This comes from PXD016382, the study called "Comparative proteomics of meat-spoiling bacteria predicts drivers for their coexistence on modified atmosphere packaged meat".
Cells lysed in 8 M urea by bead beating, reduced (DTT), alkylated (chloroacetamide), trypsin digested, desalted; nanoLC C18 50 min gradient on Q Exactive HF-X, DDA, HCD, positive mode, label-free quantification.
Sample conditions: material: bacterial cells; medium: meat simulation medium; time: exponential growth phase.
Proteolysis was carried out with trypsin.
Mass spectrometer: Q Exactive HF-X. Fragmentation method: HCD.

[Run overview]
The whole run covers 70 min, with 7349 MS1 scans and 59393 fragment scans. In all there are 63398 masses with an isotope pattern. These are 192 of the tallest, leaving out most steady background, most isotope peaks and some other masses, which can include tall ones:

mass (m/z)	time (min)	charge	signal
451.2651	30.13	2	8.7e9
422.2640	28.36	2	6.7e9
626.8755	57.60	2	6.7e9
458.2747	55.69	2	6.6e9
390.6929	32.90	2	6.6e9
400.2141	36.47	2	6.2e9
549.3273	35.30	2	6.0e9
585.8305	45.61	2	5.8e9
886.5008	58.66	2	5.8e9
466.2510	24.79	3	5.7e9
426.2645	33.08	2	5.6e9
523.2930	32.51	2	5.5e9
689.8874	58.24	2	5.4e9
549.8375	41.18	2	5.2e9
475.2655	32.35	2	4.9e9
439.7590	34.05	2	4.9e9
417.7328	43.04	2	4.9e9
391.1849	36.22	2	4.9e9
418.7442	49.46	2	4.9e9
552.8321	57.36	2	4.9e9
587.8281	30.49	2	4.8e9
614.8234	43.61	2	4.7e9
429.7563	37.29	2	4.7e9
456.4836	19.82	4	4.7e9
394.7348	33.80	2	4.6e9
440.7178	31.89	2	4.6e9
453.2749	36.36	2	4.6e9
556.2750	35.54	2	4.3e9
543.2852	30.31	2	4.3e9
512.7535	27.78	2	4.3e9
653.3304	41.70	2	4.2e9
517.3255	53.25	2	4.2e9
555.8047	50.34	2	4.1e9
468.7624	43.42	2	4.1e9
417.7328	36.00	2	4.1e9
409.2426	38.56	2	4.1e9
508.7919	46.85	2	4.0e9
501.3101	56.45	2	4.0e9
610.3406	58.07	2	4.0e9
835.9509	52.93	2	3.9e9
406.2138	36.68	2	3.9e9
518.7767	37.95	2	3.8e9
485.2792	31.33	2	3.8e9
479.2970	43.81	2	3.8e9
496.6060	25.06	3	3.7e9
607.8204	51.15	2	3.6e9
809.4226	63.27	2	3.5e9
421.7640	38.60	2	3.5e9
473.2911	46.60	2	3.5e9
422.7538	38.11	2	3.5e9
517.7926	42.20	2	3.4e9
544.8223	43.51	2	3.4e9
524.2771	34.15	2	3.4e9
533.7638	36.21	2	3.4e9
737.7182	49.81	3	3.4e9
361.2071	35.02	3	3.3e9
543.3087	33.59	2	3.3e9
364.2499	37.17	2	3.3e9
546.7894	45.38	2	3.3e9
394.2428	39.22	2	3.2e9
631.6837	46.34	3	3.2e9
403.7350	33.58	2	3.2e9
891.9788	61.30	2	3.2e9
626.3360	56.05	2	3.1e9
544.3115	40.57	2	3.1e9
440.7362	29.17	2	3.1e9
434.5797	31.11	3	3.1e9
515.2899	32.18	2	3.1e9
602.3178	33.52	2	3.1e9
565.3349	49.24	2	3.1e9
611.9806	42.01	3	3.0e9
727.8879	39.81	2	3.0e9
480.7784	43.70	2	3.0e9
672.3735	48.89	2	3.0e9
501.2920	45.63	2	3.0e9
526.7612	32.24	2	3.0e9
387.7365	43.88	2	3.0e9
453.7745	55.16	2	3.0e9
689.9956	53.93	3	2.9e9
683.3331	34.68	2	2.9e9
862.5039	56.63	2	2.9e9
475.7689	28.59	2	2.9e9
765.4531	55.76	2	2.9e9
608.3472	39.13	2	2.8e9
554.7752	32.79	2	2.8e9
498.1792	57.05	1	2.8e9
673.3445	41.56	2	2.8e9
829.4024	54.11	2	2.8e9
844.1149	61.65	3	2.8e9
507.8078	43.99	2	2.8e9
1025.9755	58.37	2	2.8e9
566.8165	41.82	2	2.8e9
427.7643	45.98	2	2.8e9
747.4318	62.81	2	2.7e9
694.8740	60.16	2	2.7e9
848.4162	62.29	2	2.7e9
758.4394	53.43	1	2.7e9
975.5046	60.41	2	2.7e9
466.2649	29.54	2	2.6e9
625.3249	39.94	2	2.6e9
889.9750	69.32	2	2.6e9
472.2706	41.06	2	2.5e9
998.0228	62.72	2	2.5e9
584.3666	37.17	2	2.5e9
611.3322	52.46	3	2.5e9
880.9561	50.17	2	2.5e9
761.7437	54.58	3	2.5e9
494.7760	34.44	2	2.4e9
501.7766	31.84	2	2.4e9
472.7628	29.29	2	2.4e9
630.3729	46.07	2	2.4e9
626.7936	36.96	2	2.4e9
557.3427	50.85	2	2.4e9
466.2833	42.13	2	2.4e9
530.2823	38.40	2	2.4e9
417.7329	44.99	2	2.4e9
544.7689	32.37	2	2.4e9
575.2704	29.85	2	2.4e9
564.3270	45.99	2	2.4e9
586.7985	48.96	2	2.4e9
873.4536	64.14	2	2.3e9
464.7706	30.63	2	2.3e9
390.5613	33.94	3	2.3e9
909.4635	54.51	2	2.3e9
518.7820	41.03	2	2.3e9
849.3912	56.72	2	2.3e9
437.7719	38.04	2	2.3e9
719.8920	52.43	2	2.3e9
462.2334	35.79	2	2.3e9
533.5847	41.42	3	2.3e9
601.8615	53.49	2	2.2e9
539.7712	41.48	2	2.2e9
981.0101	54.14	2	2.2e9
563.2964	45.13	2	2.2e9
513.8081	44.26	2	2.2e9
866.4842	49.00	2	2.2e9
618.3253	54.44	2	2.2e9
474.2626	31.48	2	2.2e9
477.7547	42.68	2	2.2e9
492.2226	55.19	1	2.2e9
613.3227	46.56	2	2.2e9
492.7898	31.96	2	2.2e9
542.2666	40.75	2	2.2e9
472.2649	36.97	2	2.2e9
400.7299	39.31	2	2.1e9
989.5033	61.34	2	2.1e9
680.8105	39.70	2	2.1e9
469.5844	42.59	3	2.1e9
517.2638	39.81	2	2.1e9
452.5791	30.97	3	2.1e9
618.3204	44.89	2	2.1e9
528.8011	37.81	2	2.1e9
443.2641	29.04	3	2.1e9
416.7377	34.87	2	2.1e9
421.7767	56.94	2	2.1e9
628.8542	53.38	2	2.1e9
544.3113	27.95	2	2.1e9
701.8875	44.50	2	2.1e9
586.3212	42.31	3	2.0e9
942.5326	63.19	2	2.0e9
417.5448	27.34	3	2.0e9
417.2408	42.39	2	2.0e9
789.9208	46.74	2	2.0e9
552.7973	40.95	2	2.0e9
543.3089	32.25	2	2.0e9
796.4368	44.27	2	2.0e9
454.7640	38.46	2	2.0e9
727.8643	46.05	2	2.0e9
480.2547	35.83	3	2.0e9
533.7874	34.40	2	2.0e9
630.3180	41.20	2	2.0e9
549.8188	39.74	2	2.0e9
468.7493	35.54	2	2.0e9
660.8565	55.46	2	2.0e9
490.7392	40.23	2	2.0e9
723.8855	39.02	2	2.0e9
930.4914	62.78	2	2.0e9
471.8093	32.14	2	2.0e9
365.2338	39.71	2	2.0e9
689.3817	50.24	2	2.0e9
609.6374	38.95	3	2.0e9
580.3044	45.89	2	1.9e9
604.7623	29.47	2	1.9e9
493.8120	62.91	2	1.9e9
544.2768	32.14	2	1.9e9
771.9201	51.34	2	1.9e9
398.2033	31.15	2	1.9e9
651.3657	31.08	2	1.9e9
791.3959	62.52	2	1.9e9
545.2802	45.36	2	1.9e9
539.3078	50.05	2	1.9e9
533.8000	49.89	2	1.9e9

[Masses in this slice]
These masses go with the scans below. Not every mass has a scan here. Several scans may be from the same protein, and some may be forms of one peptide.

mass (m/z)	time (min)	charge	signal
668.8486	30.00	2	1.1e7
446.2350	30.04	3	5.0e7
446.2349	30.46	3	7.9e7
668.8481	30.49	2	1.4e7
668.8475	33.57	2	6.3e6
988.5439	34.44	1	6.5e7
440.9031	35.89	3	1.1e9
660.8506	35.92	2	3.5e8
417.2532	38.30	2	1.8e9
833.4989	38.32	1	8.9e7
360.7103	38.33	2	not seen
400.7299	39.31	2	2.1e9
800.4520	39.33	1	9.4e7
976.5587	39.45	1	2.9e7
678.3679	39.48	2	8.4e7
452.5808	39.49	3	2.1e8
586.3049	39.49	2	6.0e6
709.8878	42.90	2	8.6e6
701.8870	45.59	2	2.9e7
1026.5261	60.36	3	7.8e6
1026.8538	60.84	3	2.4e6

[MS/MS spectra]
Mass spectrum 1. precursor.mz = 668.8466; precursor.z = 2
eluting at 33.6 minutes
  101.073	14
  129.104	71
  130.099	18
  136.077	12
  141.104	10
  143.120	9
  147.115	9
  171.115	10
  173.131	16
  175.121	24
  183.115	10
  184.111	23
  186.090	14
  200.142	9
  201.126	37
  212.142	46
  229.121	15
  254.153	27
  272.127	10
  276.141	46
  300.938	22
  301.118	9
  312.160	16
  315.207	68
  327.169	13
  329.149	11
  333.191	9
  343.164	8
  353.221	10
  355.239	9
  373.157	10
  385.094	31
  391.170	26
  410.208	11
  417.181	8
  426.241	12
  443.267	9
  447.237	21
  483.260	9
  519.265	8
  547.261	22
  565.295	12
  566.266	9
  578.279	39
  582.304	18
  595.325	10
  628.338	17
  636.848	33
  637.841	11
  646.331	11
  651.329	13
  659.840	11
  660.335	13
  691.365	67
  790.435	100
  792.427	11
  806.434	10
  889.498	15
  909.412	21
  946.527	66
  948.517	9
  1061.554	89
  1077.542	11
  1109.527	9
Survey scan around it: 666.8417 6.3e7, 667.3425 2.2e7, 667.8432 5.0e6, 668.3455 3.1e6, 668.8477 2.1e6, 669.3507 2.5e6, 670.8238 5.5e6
First choice: M(+15.99)KDGVVIMNASR (firm)
Source protein: D-2-hydroxyacid dehydrogenase (C122C_0985, A0A9Q3SW06)
Peaks accounted for:
  101.073	14 ?
  129.104	71 ?
  130.099	18 ?
  136.077	12 ?
  141.104	10 ?
  143.120	9 ?
  147.115	9 ?
  171.115	10 ?
  173.131	16 ?
  175.121	24 y1
  183.115	10 ?
  184.111	23 ?
  186.090	14 int. NA
  200.142	9 ?
  201.126	37 ?
  212.142	46 b2-CH4SO
  229.121	15 ?
  254.153	27 ?
  272.127	10 int. DGV
  276.141	46 b2
  300.938	22 ?
  301.118	9 ?
  312.160	16 ?
  315.207	68 ?
  327.169	13 b3-CH4SO
  329.149	11 ?
  333.191	9 y3
  343.164	8 ?
  353.221	10 ?
  355.239	9 ?
  373.157	10 b3-H2O
  385.094	31 ?
  391.170	26 b3
  410.208	11 ?
  417.181	8 ?
  426.241	12 ?
  443.267	9 ?
  447.237	21 y4
  483.260	9 b5-CH4SO
  519.265	8 a5
  547.261	22 b5
  565.295	12 ?
  566.266	9 ?
  578.279	39 y5
  582.304	18 ?
  595.325	10 y11(2+)
  628.338	17 ?
  636.848	33 p-CH4SO(2+)
  637.841	11 ?
  646.331	11 b6
  651.329	13 ?
  659.840	11 p-H2O(2+)
  660.335	13 p-NH3(2+)
  691.365	67 y6
  790.435	100 y7
  792.427	11 ?
  806.434	10 ?
  889.498	15 y8
  909.412	21 ?
  946.527	66 y9
  948.517	9 ?
  1061.554	89 y10
  1077.542	11 ?
  1109.527	9 ?

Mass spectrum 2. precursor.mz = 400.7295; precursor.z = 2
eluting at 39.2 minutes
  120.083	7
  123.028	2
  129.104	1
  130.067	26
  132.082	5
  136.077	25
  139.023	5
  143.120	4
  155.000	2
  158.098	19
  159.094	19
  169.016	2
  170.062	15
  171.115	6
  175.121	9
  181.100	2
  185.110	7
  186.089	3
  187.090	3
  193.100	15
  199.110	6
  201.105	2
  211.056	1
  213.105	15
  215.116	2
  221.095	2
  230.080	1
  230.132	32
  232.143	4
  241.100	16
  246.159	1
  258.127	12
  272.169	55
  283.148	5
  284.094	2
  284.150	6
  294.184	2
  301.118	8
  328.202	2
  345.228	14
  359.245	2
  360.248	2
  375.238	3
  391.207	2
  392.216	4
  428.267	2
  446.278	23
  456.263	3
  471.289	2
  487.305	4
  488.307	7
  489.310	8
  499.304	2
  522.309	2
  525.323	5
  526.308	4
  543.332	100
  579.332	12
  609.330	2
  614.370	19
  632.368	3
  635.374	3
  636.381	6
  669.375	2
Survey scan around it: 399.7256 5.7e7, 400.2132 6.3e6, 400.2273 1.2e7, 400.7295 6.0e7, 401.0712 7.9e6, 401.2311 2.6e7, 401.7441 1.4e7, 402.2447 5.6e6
First choice: WAPTIGR (firm)
Source protein: D-2-hydroxyacid dehydrogenase (C122C_0985, A0A9Q3SW06)
Peaks accounted for:
  120.083	7 ?
  123.028	2 ?
  129.104	1 ?
  130.067	26 ?
  132.082	5 ?
  136.077	25 ?
  139.023	5 ?
  143.120	4 int. IG-CO
  155.000	2 ?
  158.098	19 ?
  159.094	19 Imm-W
  169.016	2 ?
  170.062	15 ?
  171.115	6 int. IG
  175.121	9 y1
  181.100	2 int. PT-H2O
  185.110	7 ?
  186.089	3 ?
  187.090	3 ?
  193.100	15 ?
  199.110	6 int. PT
  201.105	2 ?
  211.056	1 ?
  213.105	15 ?
  215.116	2 y2-NH3
  221.095	2 ?
  230.080	1 ?
  230.132	32 a2
  232.143	4 y2
  241.100	16 ?
  246.159	1 ?
  258.127	12 b2
  272.169	55 y5(2+)
  283.148	5 ?
  284.094	2 ?
  284.150	6 ?
  294.184	2 ?
  301.118	8 ?
  328.202	2 y3-NH3
  345.228	14 y3
  359.245	2 ?
  360.248	2 ?
  375.238	3 ?
  391.207	2 ?
  392.216	4 p-NH3(2+)
  428.267	2 y4-H2O
  446.278	23 y4
  456.263	3 ?
  471.289	2 ?
  487.305	4 ?
  488.307	7 ?
  489.310	8 ?
  499.304	2 ?
  522.309	2 ?
  525.323	5 y5-H2O
  526.308	4 y5-NH3
  543.332	100 y5
  579.332	12 ?
  609.330	2 ?
  614.370	19 y6
  632.368	3 ?
  635.374	3 ?
  636.381	6 ?
  669.375	2 ?

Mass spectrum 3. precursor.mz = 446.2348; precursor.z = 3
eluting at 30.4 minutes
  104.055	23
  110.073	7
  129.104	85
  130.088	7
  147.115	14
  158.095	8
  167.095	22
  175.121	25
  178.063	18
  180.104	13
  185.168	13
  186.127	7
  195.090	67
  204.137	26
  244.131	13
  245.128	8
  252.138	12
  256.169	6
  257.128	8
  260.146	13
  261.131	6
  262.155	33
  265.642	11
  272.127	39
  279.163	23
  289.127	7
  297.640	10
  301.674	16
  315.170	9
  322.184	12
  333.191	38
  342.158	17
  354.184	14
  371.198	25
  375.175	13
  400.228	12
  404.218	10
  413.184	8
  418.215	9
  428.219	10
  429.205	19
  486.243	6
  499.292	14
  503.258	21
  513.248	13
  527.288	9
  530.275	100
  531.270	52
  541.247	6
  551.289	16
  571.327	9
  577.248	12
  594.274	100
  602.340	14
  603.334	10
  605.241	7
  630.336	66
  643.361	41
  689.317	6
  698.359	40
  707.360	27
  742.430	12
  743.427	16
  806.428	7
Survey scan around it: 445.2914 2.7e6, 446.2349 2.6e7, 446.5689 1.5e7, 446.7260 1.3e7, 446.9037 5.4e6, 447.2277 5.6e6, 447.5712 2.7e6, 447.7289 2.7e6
First choice: MKDGVVIM(+15.99)NASR (firm)
Source protein: D-2-hydroxyacid dehydrogenase (C122C_0985, A0A9Q3SW06)
Peaks accounted for:
  104.055	23 Imm-M
  110.073	7 ?
  129.104	85 ?
  130.088	7 ?
  147.115	14 ?
  158.095	8 y1-NH3
  167.095	22 ?
  175.121	25 y1
  178.063	18 ?
  180.104	13 ?
  185.168	13 ?
  186.127	7 ?
  195.090	67 ?
  204.137	26 ?
  244.131	13 int. KD
  245.128	8 y2-NH3
  252.138	12 ?
  256.169	6 int. GVV
  257.128	8 b5-H2O(2+)
  260.146	13 b2
  261.131	6 int. IM(+15.99)
  262.155	33 y2
  265.642	11 y5-CH4SO(2+)
  272.127	39 int. DGV
  279.163	23 ?
  289.127	7 y5-NH3(2+)
  297.640	10 y5(2+)
  301.674	16 ?
  315.170	9 ?
  322.184	12 y6-CH4SO(2+)
  333.191	38 y3
  342.158	17 ?
  354.184	14 y6(2+)
  371.198	25 int. DGVV
  375.175	13 b3
  400.228	12 int. KDGV
  404.218	10 ?
  413.184	8 ?
  418.215	9 ?
  428.219	10 ?
  429.205	19 ?
  486.243	6 ?
  499.292	14 ?
  503.258	21 ?
  513.248	13 ?
  527.288	9 ?
  530.275	100 y10-H2O(2+)
  531.270	52 b5
  541.247	6 ?
  551.289	16 ?
  571.327	9 ?
  577.248	12 y5-NH3
  594.274	100 y5
  602.340	14 a6
  603.334	10 ?
  605.241	7 ?
  630.336	66 b6
  643.361	41 y6-CH4SO
  689.317	6 ?
  698.359	40 ?
  707.360	27 y6
  742.430	12 y7-CH4SO
  743.427	16 b7
  806.428	7 y7

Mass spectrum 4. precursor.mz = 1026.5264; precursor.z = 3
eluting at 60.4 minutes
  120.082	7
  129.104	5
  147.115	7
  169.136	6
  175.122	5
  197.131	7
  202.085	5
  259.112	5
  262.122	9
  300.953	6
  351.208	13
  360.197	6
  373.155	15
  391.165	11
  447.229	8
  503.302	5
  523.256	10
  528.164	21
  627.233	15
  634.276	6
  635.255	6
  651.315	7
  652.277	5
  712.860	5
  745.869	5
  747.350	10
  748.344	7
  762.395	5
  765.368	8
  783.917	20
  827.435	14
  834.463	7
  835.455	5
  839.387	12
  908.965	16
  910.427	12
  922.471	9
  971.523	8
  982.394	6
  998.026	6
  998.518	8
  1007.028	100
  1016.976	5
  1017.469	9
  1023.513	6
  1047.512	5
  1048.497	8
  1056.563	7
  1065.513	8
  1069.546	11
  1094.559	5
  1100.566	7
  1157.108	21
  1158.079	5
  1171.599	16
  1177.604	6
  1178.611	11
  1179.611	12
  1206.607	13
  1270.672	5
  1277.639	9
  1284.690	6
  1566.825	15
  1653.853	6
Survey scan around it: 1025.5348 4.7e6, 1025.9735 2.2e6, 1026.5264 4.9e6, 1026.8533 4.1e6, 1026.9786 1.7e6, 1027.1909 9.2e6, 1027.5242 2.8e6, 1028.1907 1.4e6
First choice: EFNFNISNVPVYSPNAIAEHSMIQLSR (firm)
Source protein: D-2-hydroxyacid dehydrogenase (C122C_0985, A0A9Q3SW06)
Peaks accounted for:
  120.082	7 Imm-F
  129.104	5 ?
  147.115	7 ?
  169.136	6 int. VP-CO
  175.122	5 y1
  197.131	7 int. VP
  202.085	5 int. SN
  259.112	5 b2-H2O
  262.122	9 int. FN
  300.953	6 ?
  351.208	13 ?
  360.197	6 int. PVY
  373.155	15 b3-H2O
  391.165	11 b3
  447.229	8 int. PVYS
  503.302	5 y4
  523.256	10 ?
  528.164	21 ?
  627.233	15 ?
  634.276	6 b5-H2O
  635.255	6 b5-NH3
  651.315	7 ?
  652.277	5 b5
  712.860	5 ?
  745.869	5 ?
  747.350	10 b6-H2O
  748.344	7 b6-NH3
  762.395	5 ?
  765.368	8 b6
  783.917	20 y14(2+)
  827.435	14 y15(2+)
  834.463	7 y7
  835.455	5 ?
  839.387	12 ?
  908.965	16 y16(2+)
  910.427	12 ?
  922.471	9 ?
  971.523	8 y8
  982.394	6 ?
  998.026	6 y18-H2O(2+)
  998.518	8 y18-NH3(2+)
  1007.028	100 y18(2+)
  1016.976	5 ?
  1017.469	9 ?
  1023.513	6 ?
  1047.512	5 b9-H2O
  1048.497	8 b9-NH3
  1056.563	7 y19(2+)
  1065.513	8 b9
  1069.546	11 ?
  1094.559	5 ?
  1100.566	7 y9
  1157.108	21 y21(2+)
  1158.079	5 ?
  1171.599	16 y10
  1177.604	6 ?
  1178.611	11 ?
  1179.611	12 ?
  1206.607	13 ?
  1270.672	5 y23(2+)
  1277.639	9 ?
  1284.690	6 y11
  1566.825	15 y14
  1653.853	6 y15

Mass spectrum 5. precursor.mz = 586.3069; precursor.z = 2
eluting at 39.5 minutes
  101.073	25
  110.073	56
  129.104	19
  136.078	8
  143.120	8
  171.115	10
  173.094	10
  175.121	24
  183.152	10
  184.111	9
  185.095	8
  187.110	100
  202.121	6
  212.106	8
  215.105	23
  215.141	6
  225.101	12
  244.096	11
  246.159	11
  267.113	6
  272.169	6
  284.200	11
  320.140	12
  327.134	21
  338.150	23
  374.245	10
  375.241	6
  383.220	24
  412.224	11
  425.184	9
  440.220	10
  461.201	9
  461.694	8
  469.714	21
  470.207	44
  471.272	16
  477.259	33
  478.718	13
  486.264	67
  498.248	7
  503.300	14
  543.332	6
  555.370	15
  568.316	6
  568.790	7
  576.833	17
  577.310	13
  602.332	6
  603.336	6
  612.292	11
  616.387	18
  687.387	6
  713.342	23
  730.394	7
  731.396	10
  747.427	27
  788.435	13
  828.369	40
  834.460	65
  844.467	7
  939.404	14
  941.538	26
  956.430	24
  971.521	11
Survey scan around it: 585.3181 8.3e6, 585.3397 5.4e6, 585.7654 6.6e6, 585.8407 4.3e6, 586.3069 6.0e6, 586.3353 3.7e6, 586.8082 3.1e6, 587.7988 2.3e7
Relative to scan 4, the neutral mass is about 1905.96 Da lighter. The peaks in common include scan 4's y1, y4, y7 and y8.
First choice: AEHSMIQLSR (firm)
Source protein: D-2-hydroxyacid dehydrogenase (C122C_0985, A0A9Q3SW06)
Peaks accounted for:
  101.073	25 Imm-Q
  110.073	56 Imm-H
  129.104	19 ?
  136.078	8 ?
  143.120	8 ?
  171.115	10 ?
  173.094	10 a2
  175.121	24 y1
  183.152	10 ?
  184.111	9 ?
  185.095	8 ?
  187.110	100 ?
  202.121	6 ?
  212.106	8 ?
  215.105	23 ?
  215.141	6 ?
  225.101	12 ?
  244.096	11 ?
  246.159	11 ?
  267.113	6 ?
  272.169	6 ?
  284.200	11 ?
  320.140	12 b3-H2O
  327.134	21 ?
  338.150	23 b3
  374.245	10 ?
  375.241	6 y3
  383.220	24 ?
  412.224	11 ?
  425.184	9 b4
  440.220	10 ?
  461.201	9 ?
  461.694	8 ?
  469.714	21 ?
  470.207	44 ?
  471.272	16 ?
  477.259	33 y8-H2O(2+)
  478.718	13 ?
  486.264	67 y8(2+)
  498.248	7 ?
  503.300	14 y4
  543.332	6 ?
  555.370	15 ?
  568.316	6 ?
  568.790	7 ?
  576.833	17 ?
  577.310	13 ?
  602.332	6 ?
  603.336	6 ?
  612.292	11 ?
  616.387	18 y5
  687.387	6 ?
  713.342	23 ?
  730.394	7 y6-NH3
  731.396	10 ?
  747.427	27 y6
  788.435	13 ?
  828.369	40 ?
  834.460	65 y7
  844.467	7 ?
  939.404	14 ?
  941.538	26 ?
  956.430	24 ?
  971.521	11 y8

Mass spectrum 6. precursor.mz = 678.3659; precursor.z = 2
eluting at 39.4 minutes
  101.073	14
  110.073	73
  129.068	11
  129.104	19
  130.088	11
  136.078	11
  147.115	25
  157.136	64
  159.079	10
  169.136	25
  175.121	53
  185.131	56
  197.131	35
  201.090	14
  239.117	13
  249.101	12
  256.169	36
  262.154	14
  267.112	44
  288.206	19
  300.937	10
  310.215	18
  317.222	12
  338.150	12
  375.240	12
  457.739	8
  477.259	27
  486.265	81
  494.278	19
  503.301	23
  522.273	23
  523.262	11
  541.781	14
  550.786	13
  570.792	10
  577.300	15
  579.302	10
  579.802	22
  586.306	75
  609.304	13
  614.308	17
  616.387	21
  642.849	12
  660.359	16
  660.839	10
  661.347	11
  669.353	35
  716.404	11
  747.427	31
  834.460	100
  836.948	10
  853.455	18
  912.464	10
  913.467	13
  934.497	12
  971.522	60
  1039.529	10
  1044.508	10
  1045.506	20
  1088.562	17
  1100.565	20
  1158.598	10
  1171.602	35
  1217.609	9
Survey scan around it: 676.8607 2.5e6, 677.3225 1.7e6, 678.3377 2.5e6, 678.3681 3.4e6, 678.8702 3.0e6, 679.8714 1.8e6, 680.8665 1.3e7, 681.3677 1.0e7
Compared with scan 5, the neutral mass is about 184.12 Da heavier. The two peak together, so the shorter may have broken off the longer in the ion source. Shared peaks include scan 5's y1, y3, y4, y5, y6, y7, y8 and y8(2+). Shifted by that mass: scan 5's b3 to 522.273 (b5 here), b4 to 609.304 (b6 here).
First choice: AIAEHSMIQLSR (firm)
Source protein: D-2-hydroxyacid dehydrogenase (C122C_0985, A0A9Q3SW06)
Peaks accounted for:
  101.073	14 Imm-Q
  110.073	73 Imm-H
  129.068	11 ?
  129.104	19 ?
  130.088	11 ?
  136.078	11 ?
  147.115	25 ?
  157.136	64 a2
  159.079	10 ?
  169.136	25 ?
  175.121	53 y1
  185.131	56 b2
  197.131	35 ?
  201.090	14 int. AE
  239.117	13 int. EH-CO
  249.101	12 int. EH-H2O
  256.169	36 b3
  262.154	14 y2
  267.112	44 int. EH
  288.206	19 ?
  300.937	10 ?
  310.215	18 ?
  317.222	12 ?
  338.150	12 int. AEH
  375.240	12 y3
  457.739	8 ?
  477.259	27 y8-H2O(2+)
  486.265	81 y8(2+)
  494.278	19 a5
  503.301	23 y4
  522.273	23 b5
  523.262	11 ?
  541.781	14 y9-H2O(2+)
  550.786	13 y9(2+)
  570.792	10 ?
  577.300	15 y10-H2O(2+)
  579.302	10 ?
  579.802	22 ?
  586.306	75 y10(2+)
  609.304	13 b6
  614.308	17 ?
  616.387	21 y5
  642.849	12 y11(2+)
  660.359	16 ?
  660.839	10 ?
  661.347	11 ?
  669.353	35 ?
  716.404	11 ?
  747.427	31 y6
  834.460	100 y7
  836.948	10 ?
  853.455	18 ?
  912.464	10 ?
  913.467	13 ?
  934.497	12 ?
  971.522	60 y8
  1039.529	10 ?
  1044.508	10 ?
  1045.506	20 ?
  1088.562	17 ?
  1100.565	20 y9
  1158.598	10 ?
  1171.602	35 y10
  1217.609	9 ?

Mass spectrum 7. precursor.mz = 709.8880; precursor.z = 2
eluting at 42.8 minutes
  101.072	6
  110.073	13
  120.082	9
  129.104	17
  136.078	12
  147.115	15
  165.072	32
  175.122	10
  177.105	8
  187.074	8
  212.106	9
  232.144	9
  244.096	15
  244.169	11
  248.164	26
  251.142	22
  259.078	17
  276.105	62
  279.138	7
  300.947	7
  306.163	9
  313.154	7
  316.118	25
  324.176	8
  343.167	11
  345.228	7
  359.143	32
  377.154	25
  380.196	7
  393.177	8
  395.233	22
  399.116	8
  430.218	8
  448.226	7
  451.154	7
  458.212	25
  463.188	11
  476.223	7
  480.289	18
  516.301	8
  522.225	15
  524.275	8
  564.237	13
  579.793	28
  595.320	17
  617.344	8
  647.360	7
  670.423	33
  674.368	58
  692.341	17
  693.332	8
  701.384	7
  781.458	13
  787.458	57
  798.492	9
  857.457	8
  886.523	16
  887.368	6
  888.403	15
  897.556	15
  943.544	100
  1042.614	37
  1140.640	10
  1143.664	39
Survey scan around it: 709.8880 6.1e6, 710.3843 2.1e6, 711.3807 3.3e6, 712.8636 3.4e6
First choice: M(+15.99)QTVGVIGTGNIGR (good)
Source protein: D-2-hydroxyacid dehydrogenase (C122C_0985, A0A9Q3SW06)
Peaks accounted for:
  101.072	6 Imm-Q
  110.073	13 ?
  120.082	9 ?
  129.104	17 ?
  136.078	12 ?
  147.115	15 ?
  165.072	32 ?
  175.122	10 y1
  177.105	8 ?
  187.074	8 ?
  212.106	9 b2-CH4SO
  232.144	9 y2
  244.096	15 ?
  244.169	11 ?
  248.164	26 ?
  251.142	22 ?
  259.078	17 b2-NH3
  276.105	62 b2
  279.138	7 ?
  300.947	7 ?
  306.163	9 ?
  313.154	7 b3-CH4SO
  316.118	25 ?
  324.176	8 ?
  343.167	11 ?
  345.228	7 y3
  359.143	32 b3-H2O
  377.154	25 b3
  380.196	7 ?
  393.177	8 ?
  395.233	22 ?
  399.116	8 ?
  430.218	8 ?
  448.226	7 a4
  451.154	7 ?
  458.212	25 b4-H2O
  463.188	11 ?
  476.223	7 b4
  480.289	18 ?
  516.301	8 y5
  522.225	15 ?
  524.275	8 ?
  564.237	13 ?
  579.793	28 ?
  595.320	17 ?
  617.344	8 y6
  647.360	7 ?
  670.423	33 ?
  674.368	58 y7
  692.341	17 ?
  693.332	8 ?
  701.384	7 ?
  781.458	13 ?
  787.458	57 y8
  798.492	9 ?
  857.457	8 ?
  886.523	16 y9
  887.368	6 ?
  888.403	15 ?
  897.556	15 ?
  943.544	100 y10
  1042.614	37 y11
  1140.640	10 ?
  1143.664	39 y12

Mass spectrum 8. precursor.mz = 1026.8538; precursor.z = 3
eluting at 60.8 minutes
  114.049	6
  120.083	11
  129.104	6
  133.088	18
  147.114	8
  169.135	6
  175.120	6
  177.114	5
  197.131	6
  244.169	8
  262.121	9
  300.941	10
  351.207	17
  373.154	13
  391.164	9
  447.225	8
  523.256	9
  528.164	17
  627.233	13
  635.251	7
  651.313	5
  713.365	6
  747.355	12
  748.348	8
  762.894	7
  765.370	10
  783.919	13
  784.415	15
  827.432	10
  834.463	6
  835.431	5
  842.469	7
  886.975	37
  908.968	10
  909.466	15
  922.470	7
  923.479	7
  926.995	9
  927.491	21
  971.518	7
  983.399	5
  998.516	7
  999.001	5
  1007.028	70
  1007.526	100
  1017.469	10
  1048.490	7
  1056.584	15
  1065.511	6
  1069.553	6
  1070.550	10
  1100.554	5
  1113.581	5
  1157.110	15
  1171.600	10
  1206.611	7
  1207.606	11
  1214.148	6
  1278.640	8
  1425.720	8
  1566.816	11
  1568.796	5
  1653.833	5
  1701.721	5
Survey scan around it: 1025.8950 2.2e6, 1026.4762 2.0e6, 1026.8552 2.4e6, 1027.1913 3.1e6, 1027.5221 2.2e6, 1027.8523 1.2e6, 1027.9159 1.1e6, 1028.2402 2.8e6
First choice: EFNFNISNVPVYSPNAIAEHSMIQLSR with an M+1 precursor (good)
Source protein: D-2-hydroxyacid dehydrogenase (C122C_0985, A0A9Q3SW06)
Peaks accounted for:
  114.049	6 ?
  120.083	11 Imm-F
  129.104	6 ?
  133.088	18 ?
  147.114	8 ?
  169.135	6 ?
  175.120	6 y1
  177.114	5 ?
  197.131	6 ?
  244.169	8 ?
  262.121	9 ?
  300.941	10 ?
  351.207	17 ?
  373.154	13 b3-H2O
  391.164	9 b3
  447.225	8 int. PVYS
  523.256	9 ?
  528.164	17 ?
  627.233	13 ?
  635.251	7 b5-NH3
  651.313	5 ?
  713.365	6 ?
  747.355	12 b6-H2O
  748.348	8 b6-NH3
  762.894	7 ?
  765.370	10 b6
  783.919	13 y14(2+)
  784.415	15 y14(2+) 13C
  827.432	10 y15(2+)
  834.463	6 y7
  835.431	5 ?
  842.469	7 ?
  886.975	37 ?
  908.968	10 y16(2+)
  909.466	15 y16(2+) 13C
  922.470	7 ?
  923.479	7 ?
  926.995	9 ?
  927.491	21 ?
  971.518	7 y8
  983.399	5 ?
  998.516	7 y18-NH3(2+)
  999.001	5 ?
  1007.028	70 y18(2+)
  1007.526	100 y18(2+) 13C
  1017.469	10 ?
  1048.490	7 b9-NH3
  1056.584	15 ?
  1065.511	6 b9
  1069.553	6 ?
  1070.550	10 ?
  1100.554	5 y9
  1113.581	5 y20(2+)
  1157.110	15 y21(2+)
  1171.600	10 y10
  1206.611	7 ?
  1207.606	11 ?
  1214.148	6 ?
  1278.640	8 ?
  1425.720	8 ?
  1566.816	11 y14
  1568.796	5 ?
  1653.833	5 y15
  1701.721	5 ?

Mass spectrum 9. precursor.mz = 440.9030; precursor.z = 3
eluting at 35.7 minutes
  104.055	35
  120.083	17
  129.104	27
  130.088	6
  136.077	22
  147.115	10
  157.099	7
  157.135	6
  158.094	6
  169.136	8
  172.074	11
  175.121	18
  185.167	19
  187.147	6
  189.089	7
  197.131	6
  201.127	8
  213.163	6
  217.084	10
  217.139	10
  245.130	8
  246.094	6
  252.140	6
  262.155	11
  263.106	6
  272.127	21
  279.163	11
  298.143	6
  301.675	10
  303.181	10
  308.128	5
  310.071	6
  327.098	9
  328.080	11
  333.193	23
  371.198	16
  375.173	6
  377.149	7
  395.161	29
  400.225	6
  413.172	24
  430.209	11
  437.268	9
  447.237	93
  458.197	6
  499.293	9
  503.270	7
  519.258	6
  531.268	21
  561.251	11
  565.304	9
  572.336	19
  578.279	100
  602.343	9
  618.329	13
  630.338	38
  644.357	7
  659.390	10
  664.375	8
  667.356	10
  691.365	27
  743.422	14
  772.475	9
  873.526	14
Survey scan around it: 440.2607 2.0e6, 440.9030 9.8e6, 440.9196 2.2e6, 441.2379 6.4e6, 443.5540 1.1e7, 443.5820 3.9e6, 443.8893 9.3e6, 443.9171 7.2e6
Compared with scan 1, this peptide measures about 15.99 Da lighter. Recurring here: that scan's y1, y3, y4, y5 and y6. Shifted by that mass: scan 1's b3 to 375.173, b5 to 531.268, b6 to 630.338.
First choice: MKDGVVIMNASR (firm)
Source protein: D-2-hydroxyacid dehydrogenase (C122C_0985, A0A9Q3SW06)
Peaks accounted for:
  104.055	35 Imm-M
  120.083	17 ?
  129.104	27 int. GV-CO
  130.088	6 ?
  136.077	22 ?
  147.115	10 ?
  157.099	7 int. GV
  157.135	6 ?
  158.094	6 y1-NH3
  169.136	8 ?
  172.074	11 ?
  175.121	18 y1
  185.167	19 int. VI-CO
  187.147	6 ?
  189.089	7 ?
  197.131	6 ?
  201.127	8 ?
  213.163	6 int. VI
  217.084	10 ?
  217.139	10 ?
  245.130	8 y2-NH3
  246.094	6 int. MN
  252.140	6 ?
  262.155	11 y2
  263.106	6 ?
  272.127	21 int. DGV
  279.163	11 ?
  298.143	6 ?
  301.675	10 ?
  303.181	10 ?
  308.128	5 ?
  310.071	6 ?
  327.098	9 ?
  328.080	11 ?
  333.193	23 y3
  371.198	16 int. DGVV
  375.173	6 b3
  377.149	7 ?
  395.161	29 ?
  400.225	6 int. KDGV
  413.172	24 ?
  430.209	11 y4-NH3
  437.268	9 ?
  447.237	93 y4
  458.197	6 ?
  499.293	9 ?
  503.270	7 a5
  519.258	6 ?
  531.268	21 b5
  561.251	11 y5-NH3
  565.304	9 ?
  572.336	19 ?
  578.279	100 y5
  602.343	9 a6
  618.329	13 ?
  630.338	38 b6
  644.357	7 ?
  659.390	10 ?
  664.375	8 ?
  667.356	10 ?
  691.365	27 y6
  743.422	14 b7
  772.475	9 ?
  873.526	14 ?

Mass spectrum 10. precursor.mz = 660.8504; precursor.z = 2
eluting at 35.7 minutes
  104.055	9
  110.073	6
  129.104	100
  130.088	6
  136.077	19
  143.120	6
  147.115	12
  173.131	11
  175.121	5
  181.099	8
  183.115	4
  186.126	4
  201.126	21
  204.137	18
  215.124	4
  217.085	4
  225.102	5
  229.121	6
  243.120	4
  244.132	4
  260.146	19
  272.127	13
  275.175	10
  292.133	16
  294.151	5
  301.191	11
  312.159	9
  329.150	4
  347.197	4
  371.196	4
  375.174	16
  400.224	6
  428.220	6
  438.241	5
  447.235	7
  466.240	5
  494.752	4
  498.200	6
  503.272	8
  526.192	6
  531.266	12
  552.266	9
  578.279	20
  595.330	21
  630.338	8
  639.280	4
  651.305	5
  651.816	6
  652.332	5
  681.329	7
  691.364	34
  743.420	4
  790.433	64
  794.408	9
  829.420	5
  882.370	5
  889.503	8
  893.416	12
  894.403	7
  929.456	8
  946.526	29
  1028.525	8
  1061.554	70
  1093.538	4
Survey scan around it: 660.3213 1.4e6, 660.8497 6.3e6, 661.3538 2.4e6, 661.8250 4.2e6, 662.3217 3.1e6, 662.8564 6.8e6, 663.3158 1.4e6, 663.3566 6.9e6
Same neutral mass as scan 9, in a different charge state and at about the same time. Shared peaks include that scan's b3, b5, b6, b7, y1, y4, y5 and y6.
First choice: MKDGVVIMNASR (firm)
Source protein: D-2-hydroxyacid dehydrogenase (C122C_0985, A0A9Q3SW06)
Peaks accounted for:
  104.055	9 Imm-M
  110.073	6 ?
  129.104	100 ?
  130.088	6 ?
  136.077	19 ?
  143.120	6 ?
  147.115	12 ?
  173.131	11 ?
  175.121	5 y1
  181.099	8 ?
  183.115	4 ?
  186.126	4 ?
  201.126	21 ?
  204.137	18 ?
  215.124	4 ?
  217.085	4 ?
  225.102	5 ?
  229.121	6 ?
  243.120	4 b2-NH3
  244.132	4 int. KD
  260.146	19 b2
  272.127	13 int. DGV
  275.175	10 ?
  292.133	16 ?
  294.151	5 ?
  301.191	11 ?
  312.159	9 ?
  329.150	4 ?
  347.197	4 ?
  371.196	4 int. DGVV
  375.174	16 b3
  400.224	6 int. KDGV
  428.220	6 ?
  438.241	5 ?
  447.235	7 y4
  466.240	5 ?
  494.752	4 ?
  498.200	6 ?
  503.272	8 a5
  526.192	6 ?
  531.266	12 b5
  552.266	9 ?
  578.279	20 y5
  595.330	21 y11(2+)
  630.338	8 b6
  639.280	4 ?
  651.305	5 ?
  651.816	6 ?
  652.332	5 p-NH3(2+)
  681.329	7 ?
  691.364	34 y6
  743.420	4 b7
  790.433	64 y7
  794.408	9 ?
  829.420	5 ?
  882.370	5 ?
  889.503	8 y8
  893.416	12 ?
  894.403	7 ?
  929.456	8 ?
  946.526	29 y9
  1028.525	8 ?
  1061.554	70 y10
  1093.538	4 ?

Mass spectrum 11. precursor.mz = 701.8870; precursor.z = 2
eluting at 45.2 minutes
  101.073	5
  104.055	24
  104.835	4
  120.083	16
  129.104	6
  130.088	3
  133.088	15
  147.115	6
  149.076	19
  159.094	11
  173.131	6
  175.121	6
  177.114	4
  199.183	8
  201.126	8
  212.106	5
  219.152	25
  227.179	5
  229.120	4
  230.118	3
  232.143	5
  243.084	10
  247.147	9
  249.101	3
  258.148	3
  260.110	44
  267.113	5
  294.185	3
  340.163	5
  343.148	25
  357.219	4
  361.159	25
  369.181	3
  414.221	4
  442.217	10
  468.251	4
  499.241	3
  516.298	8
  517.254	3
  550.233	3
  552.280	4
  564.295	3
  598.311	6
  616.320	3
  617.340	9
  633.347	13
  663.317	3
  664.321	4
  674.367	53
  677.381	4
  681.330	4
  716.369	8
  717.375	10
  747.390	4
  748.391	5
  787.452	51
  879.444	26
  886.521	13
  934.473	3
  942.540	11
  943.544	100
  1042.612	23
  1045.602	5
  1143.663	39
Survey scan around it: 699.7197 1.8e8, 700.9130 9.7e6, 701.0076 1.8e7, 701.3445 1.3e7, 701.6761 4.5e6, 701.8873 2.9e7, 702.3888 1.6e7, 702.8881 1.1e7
Against scan 7, the neutral mass is about 16.00 Da lighter. The peaks in common include scan 7's y5, y6, y7, y8, y9, y10, y11 and y12. Shifted by that mass: that scan's b2 to 260.110, b3 to 361.159.
First choice: MQTVGVIGTGNIGR (firm)
Source protein: D-2-hydroxyacid dehydrogenase (C122C_0985, A0A9Q3SW06)
Peaks accounted for:
  101.073	5 Imm-Q
  104.055	24 Imm-M
  104.835	4 ?
  120.083	16 ?
  129.104	6 ?
  130.088	3 ?
  133.088	15 ?
  147.115	6 ?
  149.076	19 ?
  159.094	11 ?
  173.131	6 int. TV-CO
  175.121	6 y1
  177.114	4 ?
  199.183	8 ?
  201.126	8 int. TV
  212.106	5 int. QT-H2O
  219.152	25 ?
  227.179	5 ?
  229.120	4 ?
  230.118	3 int. QT
  232.143	5 y2
  243.084	10 b2-NH3
  247.147	9 ?
  249.101	3 ?
  258.148	3 int. TVG
  260.110	44 b2
  267.113	5 ?
  294.185	3 ?
  340.163	5 ?
  343.148	25 b3-H2O
  357.219	4 int. TVGV
  361.159	25 b3
  369.181	3 ?
  414.221	4 ?
  442.217	10 b4-H2O
  468.251	4 ?
  499.241	3 b5-H2O
  516.298	8 y5
  517.254	3 b5
  550.233	3 ?
  552.280	4 ?
  564.295	3 ?
  598.311	6 b6-H2O
  616.320	3 b6
  617.340	9 y6
  633.347	13 ?
  663.317	3 ?
  664.321	4 ?
  674.367	53 y7
  677.381	4 ?
  681.330	4 ?
  716.369	8 ?
  717.375	10 ?
  747.390	4 ?
  748.391	5 ?
  787.452	51 y8
  879.444	26 ?
  886.521	13 y9
  934.473	3 ?
  942.540	11 ?
  943.544	100 y10
  1042.612	23 y11
  1045.602	5 ?
  1143.663	39 y12

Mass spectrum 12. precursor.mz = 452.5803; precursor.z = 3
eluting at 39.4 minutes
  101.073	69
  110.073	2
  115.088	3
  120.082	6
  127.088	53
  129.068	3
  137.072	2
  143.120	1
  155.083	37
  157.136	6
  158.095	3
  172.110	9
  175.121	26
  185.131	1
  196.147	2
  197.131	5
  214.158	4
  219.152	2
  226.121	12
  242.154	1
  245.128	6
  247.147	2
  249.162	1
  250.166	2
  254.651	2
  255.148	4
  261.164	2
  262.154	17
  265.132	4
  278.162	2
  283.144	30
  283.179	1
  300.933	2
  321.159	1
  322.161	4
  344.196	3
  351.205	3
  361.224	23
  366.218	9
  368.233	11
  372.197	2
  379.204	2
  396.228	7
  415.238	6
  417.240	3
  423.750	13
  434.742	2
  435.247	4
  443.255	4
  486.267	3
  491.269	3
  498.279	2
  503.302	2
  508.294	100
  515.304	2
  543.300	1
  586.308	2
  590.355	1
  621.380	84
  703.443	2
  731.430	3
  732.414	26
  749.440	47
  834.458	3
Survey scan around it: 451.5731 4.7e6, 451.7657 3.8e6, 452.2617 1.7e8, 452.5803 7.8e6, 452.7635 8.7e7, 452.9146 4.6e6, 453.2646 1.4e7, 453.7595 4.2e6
Same neutral mass as scan 6, at another charge and at about the same time. Shared peaks include scan 6's b2, y1, y2, y4, y7, y8(2+) and y10(2+).
First choice: AIAEHSMIQLSR (fair)
Source protein: D-2-hydroxyacid dehydrogenase (C122C_0985, A0A9Q3SW06), if the peptide is right
Peaks accounted for:
  101.073	69 Imm-Q
  110.073	2 Imm-H
  115.088	3 ?
  120.082	6 ?
  127.088	53 ?
  129.068	3 ?
  137.072	2 ?
  143.120	1 ?
  155.083	37 ?
  157.136	6 a2
  158.095	3 y1-NH3
  172.110	9 ?
  175.121	26 y1
  185.131	1 b2
  196.147	2 ?
  197.131	5 ?
  214.158	4 ?
  219.152	2 ?
  226.121	12 ?
  242.154	1 ?
  245.128	6 y2-NH3
  247.147	2 ?
  249.162	1 ?
  250.166	2 ?
  254.651	2 ?
  255.148	4 ?
  261.164	2 ?
  262.154	17 y2
  265.132	4 ?
  278.162	2 ?
  283.144	30 ?
  283.179	1 ?
  300.933	2 ?
  321.159	1 ?
  322.161	4 ?
  344.196	3 ?
  351.205	3 ?
  361.224	23 ?
  366.218	9 ?
  368.233	11 ?
  372.197	2 ?
  379.204	2 ?
  396.228	7 ?
  415.238	6 ?
  417.240	3 ?
  423.750	13 ?
  434.742	2 ?
  435.247	4 ?
  443.255	4 ?
  486.267	3 y8(2+)
  491.269	3 ?
  498.279	2 ?
  503.302	2 y4
  508.294	100 ?
  515.304	2 ?
  543.300	1 ?
  586.308	2 y10(2+)
  590.355	1 ?
  621.380	84 ?
  703.443	2 ?
  731.430	3 ?
  732.414	26 ?
  749.440	47 ?
  834.458	3 y7

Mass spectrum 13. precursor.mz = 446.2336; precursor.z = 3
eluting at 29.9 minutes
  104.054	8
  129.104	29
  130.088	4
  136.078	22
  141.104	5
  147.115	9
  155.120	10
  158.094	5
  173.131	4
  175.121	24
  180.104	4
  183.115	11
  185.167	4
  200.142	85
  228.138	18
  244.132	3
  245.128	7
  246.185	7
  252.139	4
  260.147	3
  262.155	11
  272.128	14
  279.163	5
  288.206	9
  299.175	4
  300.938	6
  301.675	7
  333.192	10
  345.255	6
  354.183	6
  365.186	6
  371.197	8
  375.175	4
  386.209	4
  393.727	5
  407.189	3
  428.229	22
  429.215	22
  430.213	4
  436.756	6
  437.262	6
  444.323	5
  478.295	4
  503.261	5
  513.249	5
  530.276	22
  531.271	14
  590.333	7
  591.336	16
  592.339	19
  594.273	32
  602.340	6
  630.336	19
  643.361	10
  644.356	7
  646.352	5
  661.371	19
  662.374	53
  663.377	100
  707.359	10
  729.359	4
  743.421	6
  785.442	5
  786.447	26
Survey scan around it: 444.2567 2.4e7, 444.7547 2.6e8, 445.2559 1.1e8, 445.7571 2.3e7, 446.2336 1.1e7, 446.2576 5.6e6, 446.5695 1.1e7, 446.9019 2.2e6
The same precursor as scan 3 and at about the same time. Shared peaks include that scan's b6, b7, y1, y2, y3, y5, y6 and y6(2+).
First choice: MKDGVVIM(+15.99)NASR (firm)
Source protein: D-2-hydroxyacid dehydrogenase (C122C_0985, A0A9Q3SW06)
Peaks accounted for:
  104.054	8 Imm-M
  129.104	29 ?
  130.088	4 ?
  136.078	22 ?
  141.104	5 ?
  147.115	9 ?
  155.120	10 ?
  158.094	5 y1-NH3
  173.131	4 ?
  175.121	24 y1
  180.104	4 ?
  183.115	11 ?
  185.167	4 ?
  200.142	85 ?
  228.138	18 ?
  244.132	3 ?
  245.128	7 y2-NH3
  246.185	7 ?
  252.139	4 ?
  260.147	3 b2
  262.155	11 y2
  272.128	14 int. DGV
  279.163	5 ?
  288.206	9 ?
  299.175	4 ?
  300.938	6 ?
  301.675	7 ?
  333.192	10 y3
  345.255	6 ?
  354.183	6 y6(2+)
  365.186	6 ?
  371.197	8 int. DGVV
  375.175	4 b3
  386.209	4 ?
  393.727	5 ?
  407.189	3 ?
  428.229	22 ?
  429.215	22 ?
  430.213	4 y4-NH3
  436.756	6 ?
  437.262	6 ?
  444.323	5 ?
  478.295	4 ?
  503.261	5 ?
  513.249	5 ?
  530.276	22 y10-H2O(2+)
  531.271	14 b5
  590.333	7 ?
  591.336	16 ?
  592.339	19 ?
  594.273	32 y5
  602.340	6 a6
  630.336	19 b6
  643.361	10 y6-CH4SO
  644.356	7 ?
  646.352	5 ?
  661.371	19 ?
  662.374	53 ?
  663.377	100 ?
  707.359	10 y6
  729.359	4 ?
  743.421	6 b7
  785.442	5 ?
  786.447	26 ?

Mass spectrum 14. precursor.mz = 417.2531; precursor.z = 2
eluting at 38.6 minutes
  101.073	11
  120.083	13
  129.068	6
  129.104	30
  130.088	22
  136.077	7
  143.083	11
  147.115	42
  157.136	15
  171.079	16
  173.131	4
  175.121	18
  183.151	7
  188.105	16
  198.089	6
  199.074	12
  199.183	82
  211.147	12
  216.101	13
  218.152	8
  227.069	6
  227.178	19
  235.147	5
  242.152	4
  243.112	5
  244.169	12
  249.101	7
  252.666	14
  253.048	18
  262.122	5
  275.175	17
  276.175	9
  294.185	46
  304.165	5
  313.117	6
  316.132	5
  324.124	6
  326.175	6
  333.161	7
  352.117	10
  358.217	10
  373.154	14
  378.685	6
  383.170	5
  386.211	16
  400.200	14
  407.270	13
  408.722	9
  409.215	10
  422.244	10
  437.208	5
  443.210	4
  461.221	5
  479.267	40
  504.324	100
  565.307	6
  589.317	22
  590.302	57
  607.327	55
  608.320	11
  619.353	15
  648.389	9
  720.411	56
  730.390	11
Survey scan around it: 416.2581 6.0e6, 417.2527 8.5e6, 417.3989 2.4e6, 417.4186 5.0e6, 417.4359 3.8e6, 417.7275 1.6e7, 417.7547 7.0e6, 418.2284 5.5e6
First choice: ILQGFGAK (firm)
Source protein: D-2-hydroxyacid dehydrogenase (C122C_0985, A0A9Q3SW06)
Peaks accounted for:
  101.073	11 Imm-Q
  120.083	13 Imm-F
  129.068	6 ?
  129.104	30 y1-H2O
  130.088	22 y1-NH3
  136.077	7 ?
  143.083	11 ?
  147.115	42 y1
  157.136	15 ?
  171.079	16 ?
  173.131	4 ?
  175.121	18 ?
  183.151	7 ?
  188.105	16 ?
  198.089	6 ?
  199.074	12 ?
  199.183	82 a2
  211.147	12 ?
  216.101	13 ?
  218.152	8 y2
  227.069	6 ?
  227.178	19 b2
  235.147	5 ?
  242.152	4 ?
  243.112	5 ?
  244.169	12 ?
  249.101	7 ?
  252.666	14 ?
  253.048	18 ?
  262.122	5 int. GFG
  275.175	17 y3
  276.175	9 ?
  294.185	46 ?
  304.165	5 y6(2+)
  313.117	6 ?
  316.132	5 ?
  324.124	6 ?
  326.175	6 ?
  333.161	7 int. QGF
  352.117	10 ?
  358.217	10 ?
  373.154	14 ?
  378.685	6 ?
  383.170	5 ?
  386.211	16 ?
  400.200	14 ?
  407.270	13 ?
  408.722	9 ?
  409.215	10 ?
  422.244	10 y4
  437.208	5 ?
  443.210	4 ?
  461.221	5 ?
  479.267	40 y5
  504.324	100 ?
  565.307	6 ?
  589.317	22 ?
  590.302	57 y6-NH3
  607.327	55 y6
  608.320	11 ?
  619.353	15 ?
  648.389	9 ?
  720.411	56 y7
  730.390	11 ?

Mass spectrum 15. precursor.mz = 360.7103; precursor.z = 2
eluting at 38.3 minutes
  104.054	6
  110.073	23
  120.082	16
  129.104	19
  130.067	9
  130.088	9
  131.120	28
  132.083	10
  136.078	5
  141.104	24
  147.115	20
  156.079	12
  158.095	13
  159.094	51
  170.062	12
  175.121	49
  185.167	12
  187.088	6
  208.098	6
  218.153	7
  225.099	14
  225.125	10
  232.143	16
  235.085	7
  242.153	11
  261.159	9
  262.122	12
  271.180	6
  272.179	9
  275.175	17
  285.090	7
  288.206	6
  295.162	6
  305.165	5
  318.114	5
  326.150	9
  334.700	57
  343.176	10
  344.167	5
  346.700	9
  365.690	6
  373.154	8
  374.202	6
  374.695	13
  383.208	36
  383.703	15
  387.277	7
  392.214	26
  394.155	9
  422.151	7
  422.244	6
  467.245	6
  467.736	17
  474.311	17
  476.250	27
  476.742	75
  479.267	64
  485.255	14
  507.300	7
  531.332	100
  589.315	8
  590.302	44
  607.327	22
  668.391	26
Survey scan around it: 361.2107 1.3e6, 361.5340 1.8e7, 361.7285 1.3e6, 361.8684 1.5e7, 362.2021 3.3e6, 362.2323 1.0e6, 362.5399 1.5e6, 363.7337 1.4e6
Compared with scan 14, this peptide measures about 113.09 Da lighter. The peaks in common include scan 14's y1, y2, y3, y4, y5 and y6.
First choice: LQGFGAK (firm)
Source protein: D-2-hydroxyacid dehydrogenase (C122C_0985, A0A9Q3SW06)
Peaks accounted for:
  104.054	6 ?
  110.073	23 ?
  120.082	16 Imm-F
  129.104	19 y1-H2O
  130.067	9 ?
  130.088	9 y1-NH3
  131.120	28 ?
  132.083	10 ?
  136.078	5 ?
  141.104	24 ?
  147.115	20 y1
  156.079	12 ?
  158.095	13 ?
  159.094	51 ?
  170.062	12 ?
  175.121	49 ?
  185.167	12 ?
  187.088	6 ?
  208.098	6 ?
  218.153	7 y2
  225.099	14 ?
  225.125	10 b2-NH3
  232.143	16 ?
  235.085	7 ?
  242.153	11 b2
  261.159	9 ?
  262.122	12 int. GFG
  271.180	6 a3
  272.179	9 ?
  275.175	17 y3
  285.090	7 ?
  288.206	6 ?
  295.162	6 ?
  305.165	5 ?
  318.114	5 ?
  326.150	9 ?
  334.700	57 ?
  343.176	10 ?
  344.167	5 ?
  346.700	9 ?
  365.690	6 ?
  373.154	8 ?
  374.202	6 ?
  374.695	13 ?
  383.208	36 ?
  383.703	15 ?
  387.277	7 ?
  392.214	26 ?
  394.155	9 ?
  422.151	7 ?
  422.244	6 y4
  467.245	6 ?
  467.736	17 ?
  474.311	17 ?
  476.250	27 ?
  476.742	75 ?
  479.267	64 y5
  485.255	14 b5-H2O
  507.300	7 ?
  531.332	100 ?
  589.315	8 ?
  590.302	44 y6-NH3
  607.327	22 y6
  668.391	26 ?

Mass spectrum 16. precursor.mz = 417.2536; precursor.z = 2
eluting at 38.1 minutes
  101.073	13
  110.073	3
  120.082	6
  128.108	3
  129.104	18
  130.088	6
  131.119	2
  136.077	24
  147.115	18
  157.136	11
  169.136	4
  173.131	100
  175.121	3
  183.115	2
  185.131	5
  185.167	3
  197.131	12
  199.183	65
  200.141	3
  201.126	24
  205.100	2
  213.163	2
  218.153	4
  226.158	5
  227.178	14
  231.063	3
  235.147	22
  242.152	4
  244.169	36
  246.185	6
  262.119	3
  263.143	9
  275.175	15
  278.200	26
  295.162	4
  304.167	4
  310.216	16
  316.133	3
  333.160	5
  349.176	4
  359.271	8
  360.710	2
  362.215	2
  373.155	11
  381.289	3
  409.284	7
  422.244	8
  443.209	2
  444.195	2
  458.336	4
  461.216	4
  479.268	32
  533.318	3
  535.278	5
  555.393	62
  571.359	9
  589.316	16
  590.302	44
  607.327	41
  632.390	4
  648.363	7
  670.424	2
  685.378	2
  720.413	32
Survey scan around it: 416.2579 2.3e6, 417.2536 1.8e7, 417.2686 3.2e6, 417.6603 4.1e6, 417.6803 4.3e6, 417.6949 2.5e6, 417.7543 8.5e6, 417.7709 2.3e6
The same precursor as scan 14 and at about the same time. The peaks in common include that scan's y1, y2, y3, y4, y5, y6, y6(2+) and y7.
First choice: ILQGFGAK (firm)
Source protein: D-2-hydroxyacid dehydrogenase (C122C_0985, A0A9Q3SW06)
Peaks accounted for:
  101.073	13 Imm-Q
  110.073	3 ?
  120.082	6 Imm-F
  128.108	3 ?
  129.104	18 y1-H2O
  130.088	6 y1-NH3
  131.119	2 ?
  136.077	24 ?
  147.115	18 y1
  157.136	11 ?
  169.136	4 ?
  173.131	100 ?
  175.121	3 ?
  183.115	2 ?
  185.131	5 ?
  185.167	3 ?
  197.131	12 ?
  199.183	65 a2
  200.141	3 y2-H2O
  201.126	24 y2-NH3
  205.100	2 ?
  213.163	2 ?
  218.153	4 y2
  226.158	5 ?
  227.178	14 b2
  231.063	3 ?
  235.147	22 ?
  242.152	4 ?
  244.169	36 ?
  246.185	6 ?
  262.119	3 ?
  263.143	9 ?
  275.175	15 y3
  278.200	26 ?
  295.162	4 ?
  304.167	4 y6(2+)
  310.216	16 ?
  316.133	3 ?
  333.160	5 int. QGF
  349.176	4 ?
  359.271	8 ?
  360.710	2 y7(2+)
  362.215	2 ?
  373.155	11 ?
  381.289	3 ?
  409.284	7 ?
  422.244	8 y4
  443.209	2 ?
  444.195	2 ?
  458.336	4 ?
  461.216	4 ?
  479.268	32 y5
  533.318	3 ?
  535.278	5 ?
  555.393	62 ?
  571.359	9 ?
  589.316	16 ?
  590.302	44 y6-NH3
  607.327	41 y6
  632.390	4 ?
  648.363	7 ?
  670.424	2 ?
  685.378	2 ?
  720.413	32 y7

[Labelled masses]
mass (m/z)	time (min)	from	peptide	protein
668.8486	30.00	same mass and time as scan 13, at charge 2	MKDGVVIM(+15.99)NASR	D-2-hydroxyacid dehydrogenase (A0A9Q3SW06)
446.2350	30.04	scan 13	MKDGVVIM(+15.99)NASR	D-2-hydroxyacid dehydrogenase (A0A9Q3SW06)
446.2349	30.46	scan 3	MKDGVVIM(+15.99)NASR	D-2-hydroxyacid dehydrogenase (A0A9Q3SW06)
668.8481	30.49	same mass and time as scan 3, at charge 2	MKDGVVIM(+15.99)NASR	D-2-hydroxyacid dehydrogenase (A0A9Q3SW06)
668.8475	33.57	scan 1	M(+15.99)KDGVVIMNASR	D-2-hydroxyacid dehydrogenase (A0A9Q3SW06)
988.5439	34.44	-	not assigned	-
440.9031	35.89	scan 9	MKDGVVIMNASR	D-2-hydroxyacid dehydrogenase (A0A9Q3SW06)
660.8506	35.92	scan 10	MKDGVVIMNASR	D-2-hydroxyacid dehydrogenase (A0A9Q3SW06)
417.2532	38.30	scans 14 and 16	ILQGFGAK	D-2-hydroxyacid dehydrogenase (A0A9Q3SW06)
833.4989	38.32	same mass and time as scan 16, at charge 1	ILQGFGAK	D-2-hydroxyacid dehydrogenase (A0A9Q3SW06)
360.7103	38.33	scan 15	LQGFGAK	D-2-hydroxyacid dehydrogenase (A0A9Q3SW06)
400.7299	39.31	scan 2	WAPTIGR	D-2-hydroxyacid dehydrogenase (A0A9Q3SW06)
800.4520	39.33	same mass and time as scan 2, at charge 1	WAPTIGR	D-2-hydroxyacid dehydrogenase (A0A9Q3SW06)
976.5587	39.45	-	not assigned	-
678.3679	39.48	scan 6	AIAEHSMIQLSR	D-2-hydroxyacid dehydrogenase (A0A9Q3SW06)
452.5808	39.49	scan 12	AIAEHSMIQLSR (uncertain)	D-2-hydroxyacid dehydrogenase (A0A9Q3SW06), if the peptide is right
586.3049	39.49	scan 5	AEHSMIQLSR	D-2-hydroxyacid dehydrogenase (A0A9Q3SW06)
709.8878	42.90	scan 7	M(+15.99)QTVGVIGTGNIGR	D-2-hydroxyacid dehydrogenase (A0A9Q3SW06)
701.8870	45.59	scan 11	MQTVGVIGTGNIGR	D-2-hydroxyacid dehydrogenase (A0A9Q3SW06)
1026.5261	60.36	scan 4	EFNFNISNVPVYSPNAIAEHSMIQLSR	D-2-hydroxyacid dehydrogenase (A0A9Q3SW06)
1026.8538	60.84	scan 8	EFNFNISNVPVYSPNAIAEHSMIQLSR with an M+1 precursor	D-2-hydroxyacid dehydrogenase (A0A9Q3SW06)

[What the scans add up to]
- Scans 1, 2, 3, 4, 5, 6, 7, 8, 9, 10, 11, 13, 14, 15 and 16: 8 peptides of D-2-hydroxyacid dehydrogenase (C122C_0985, A0A9Q3SW06). These scans cover residues 90-116, 135-141, 145-158, 163-170 and 224-235 of its 331 residues. Scan 12 may belong here too.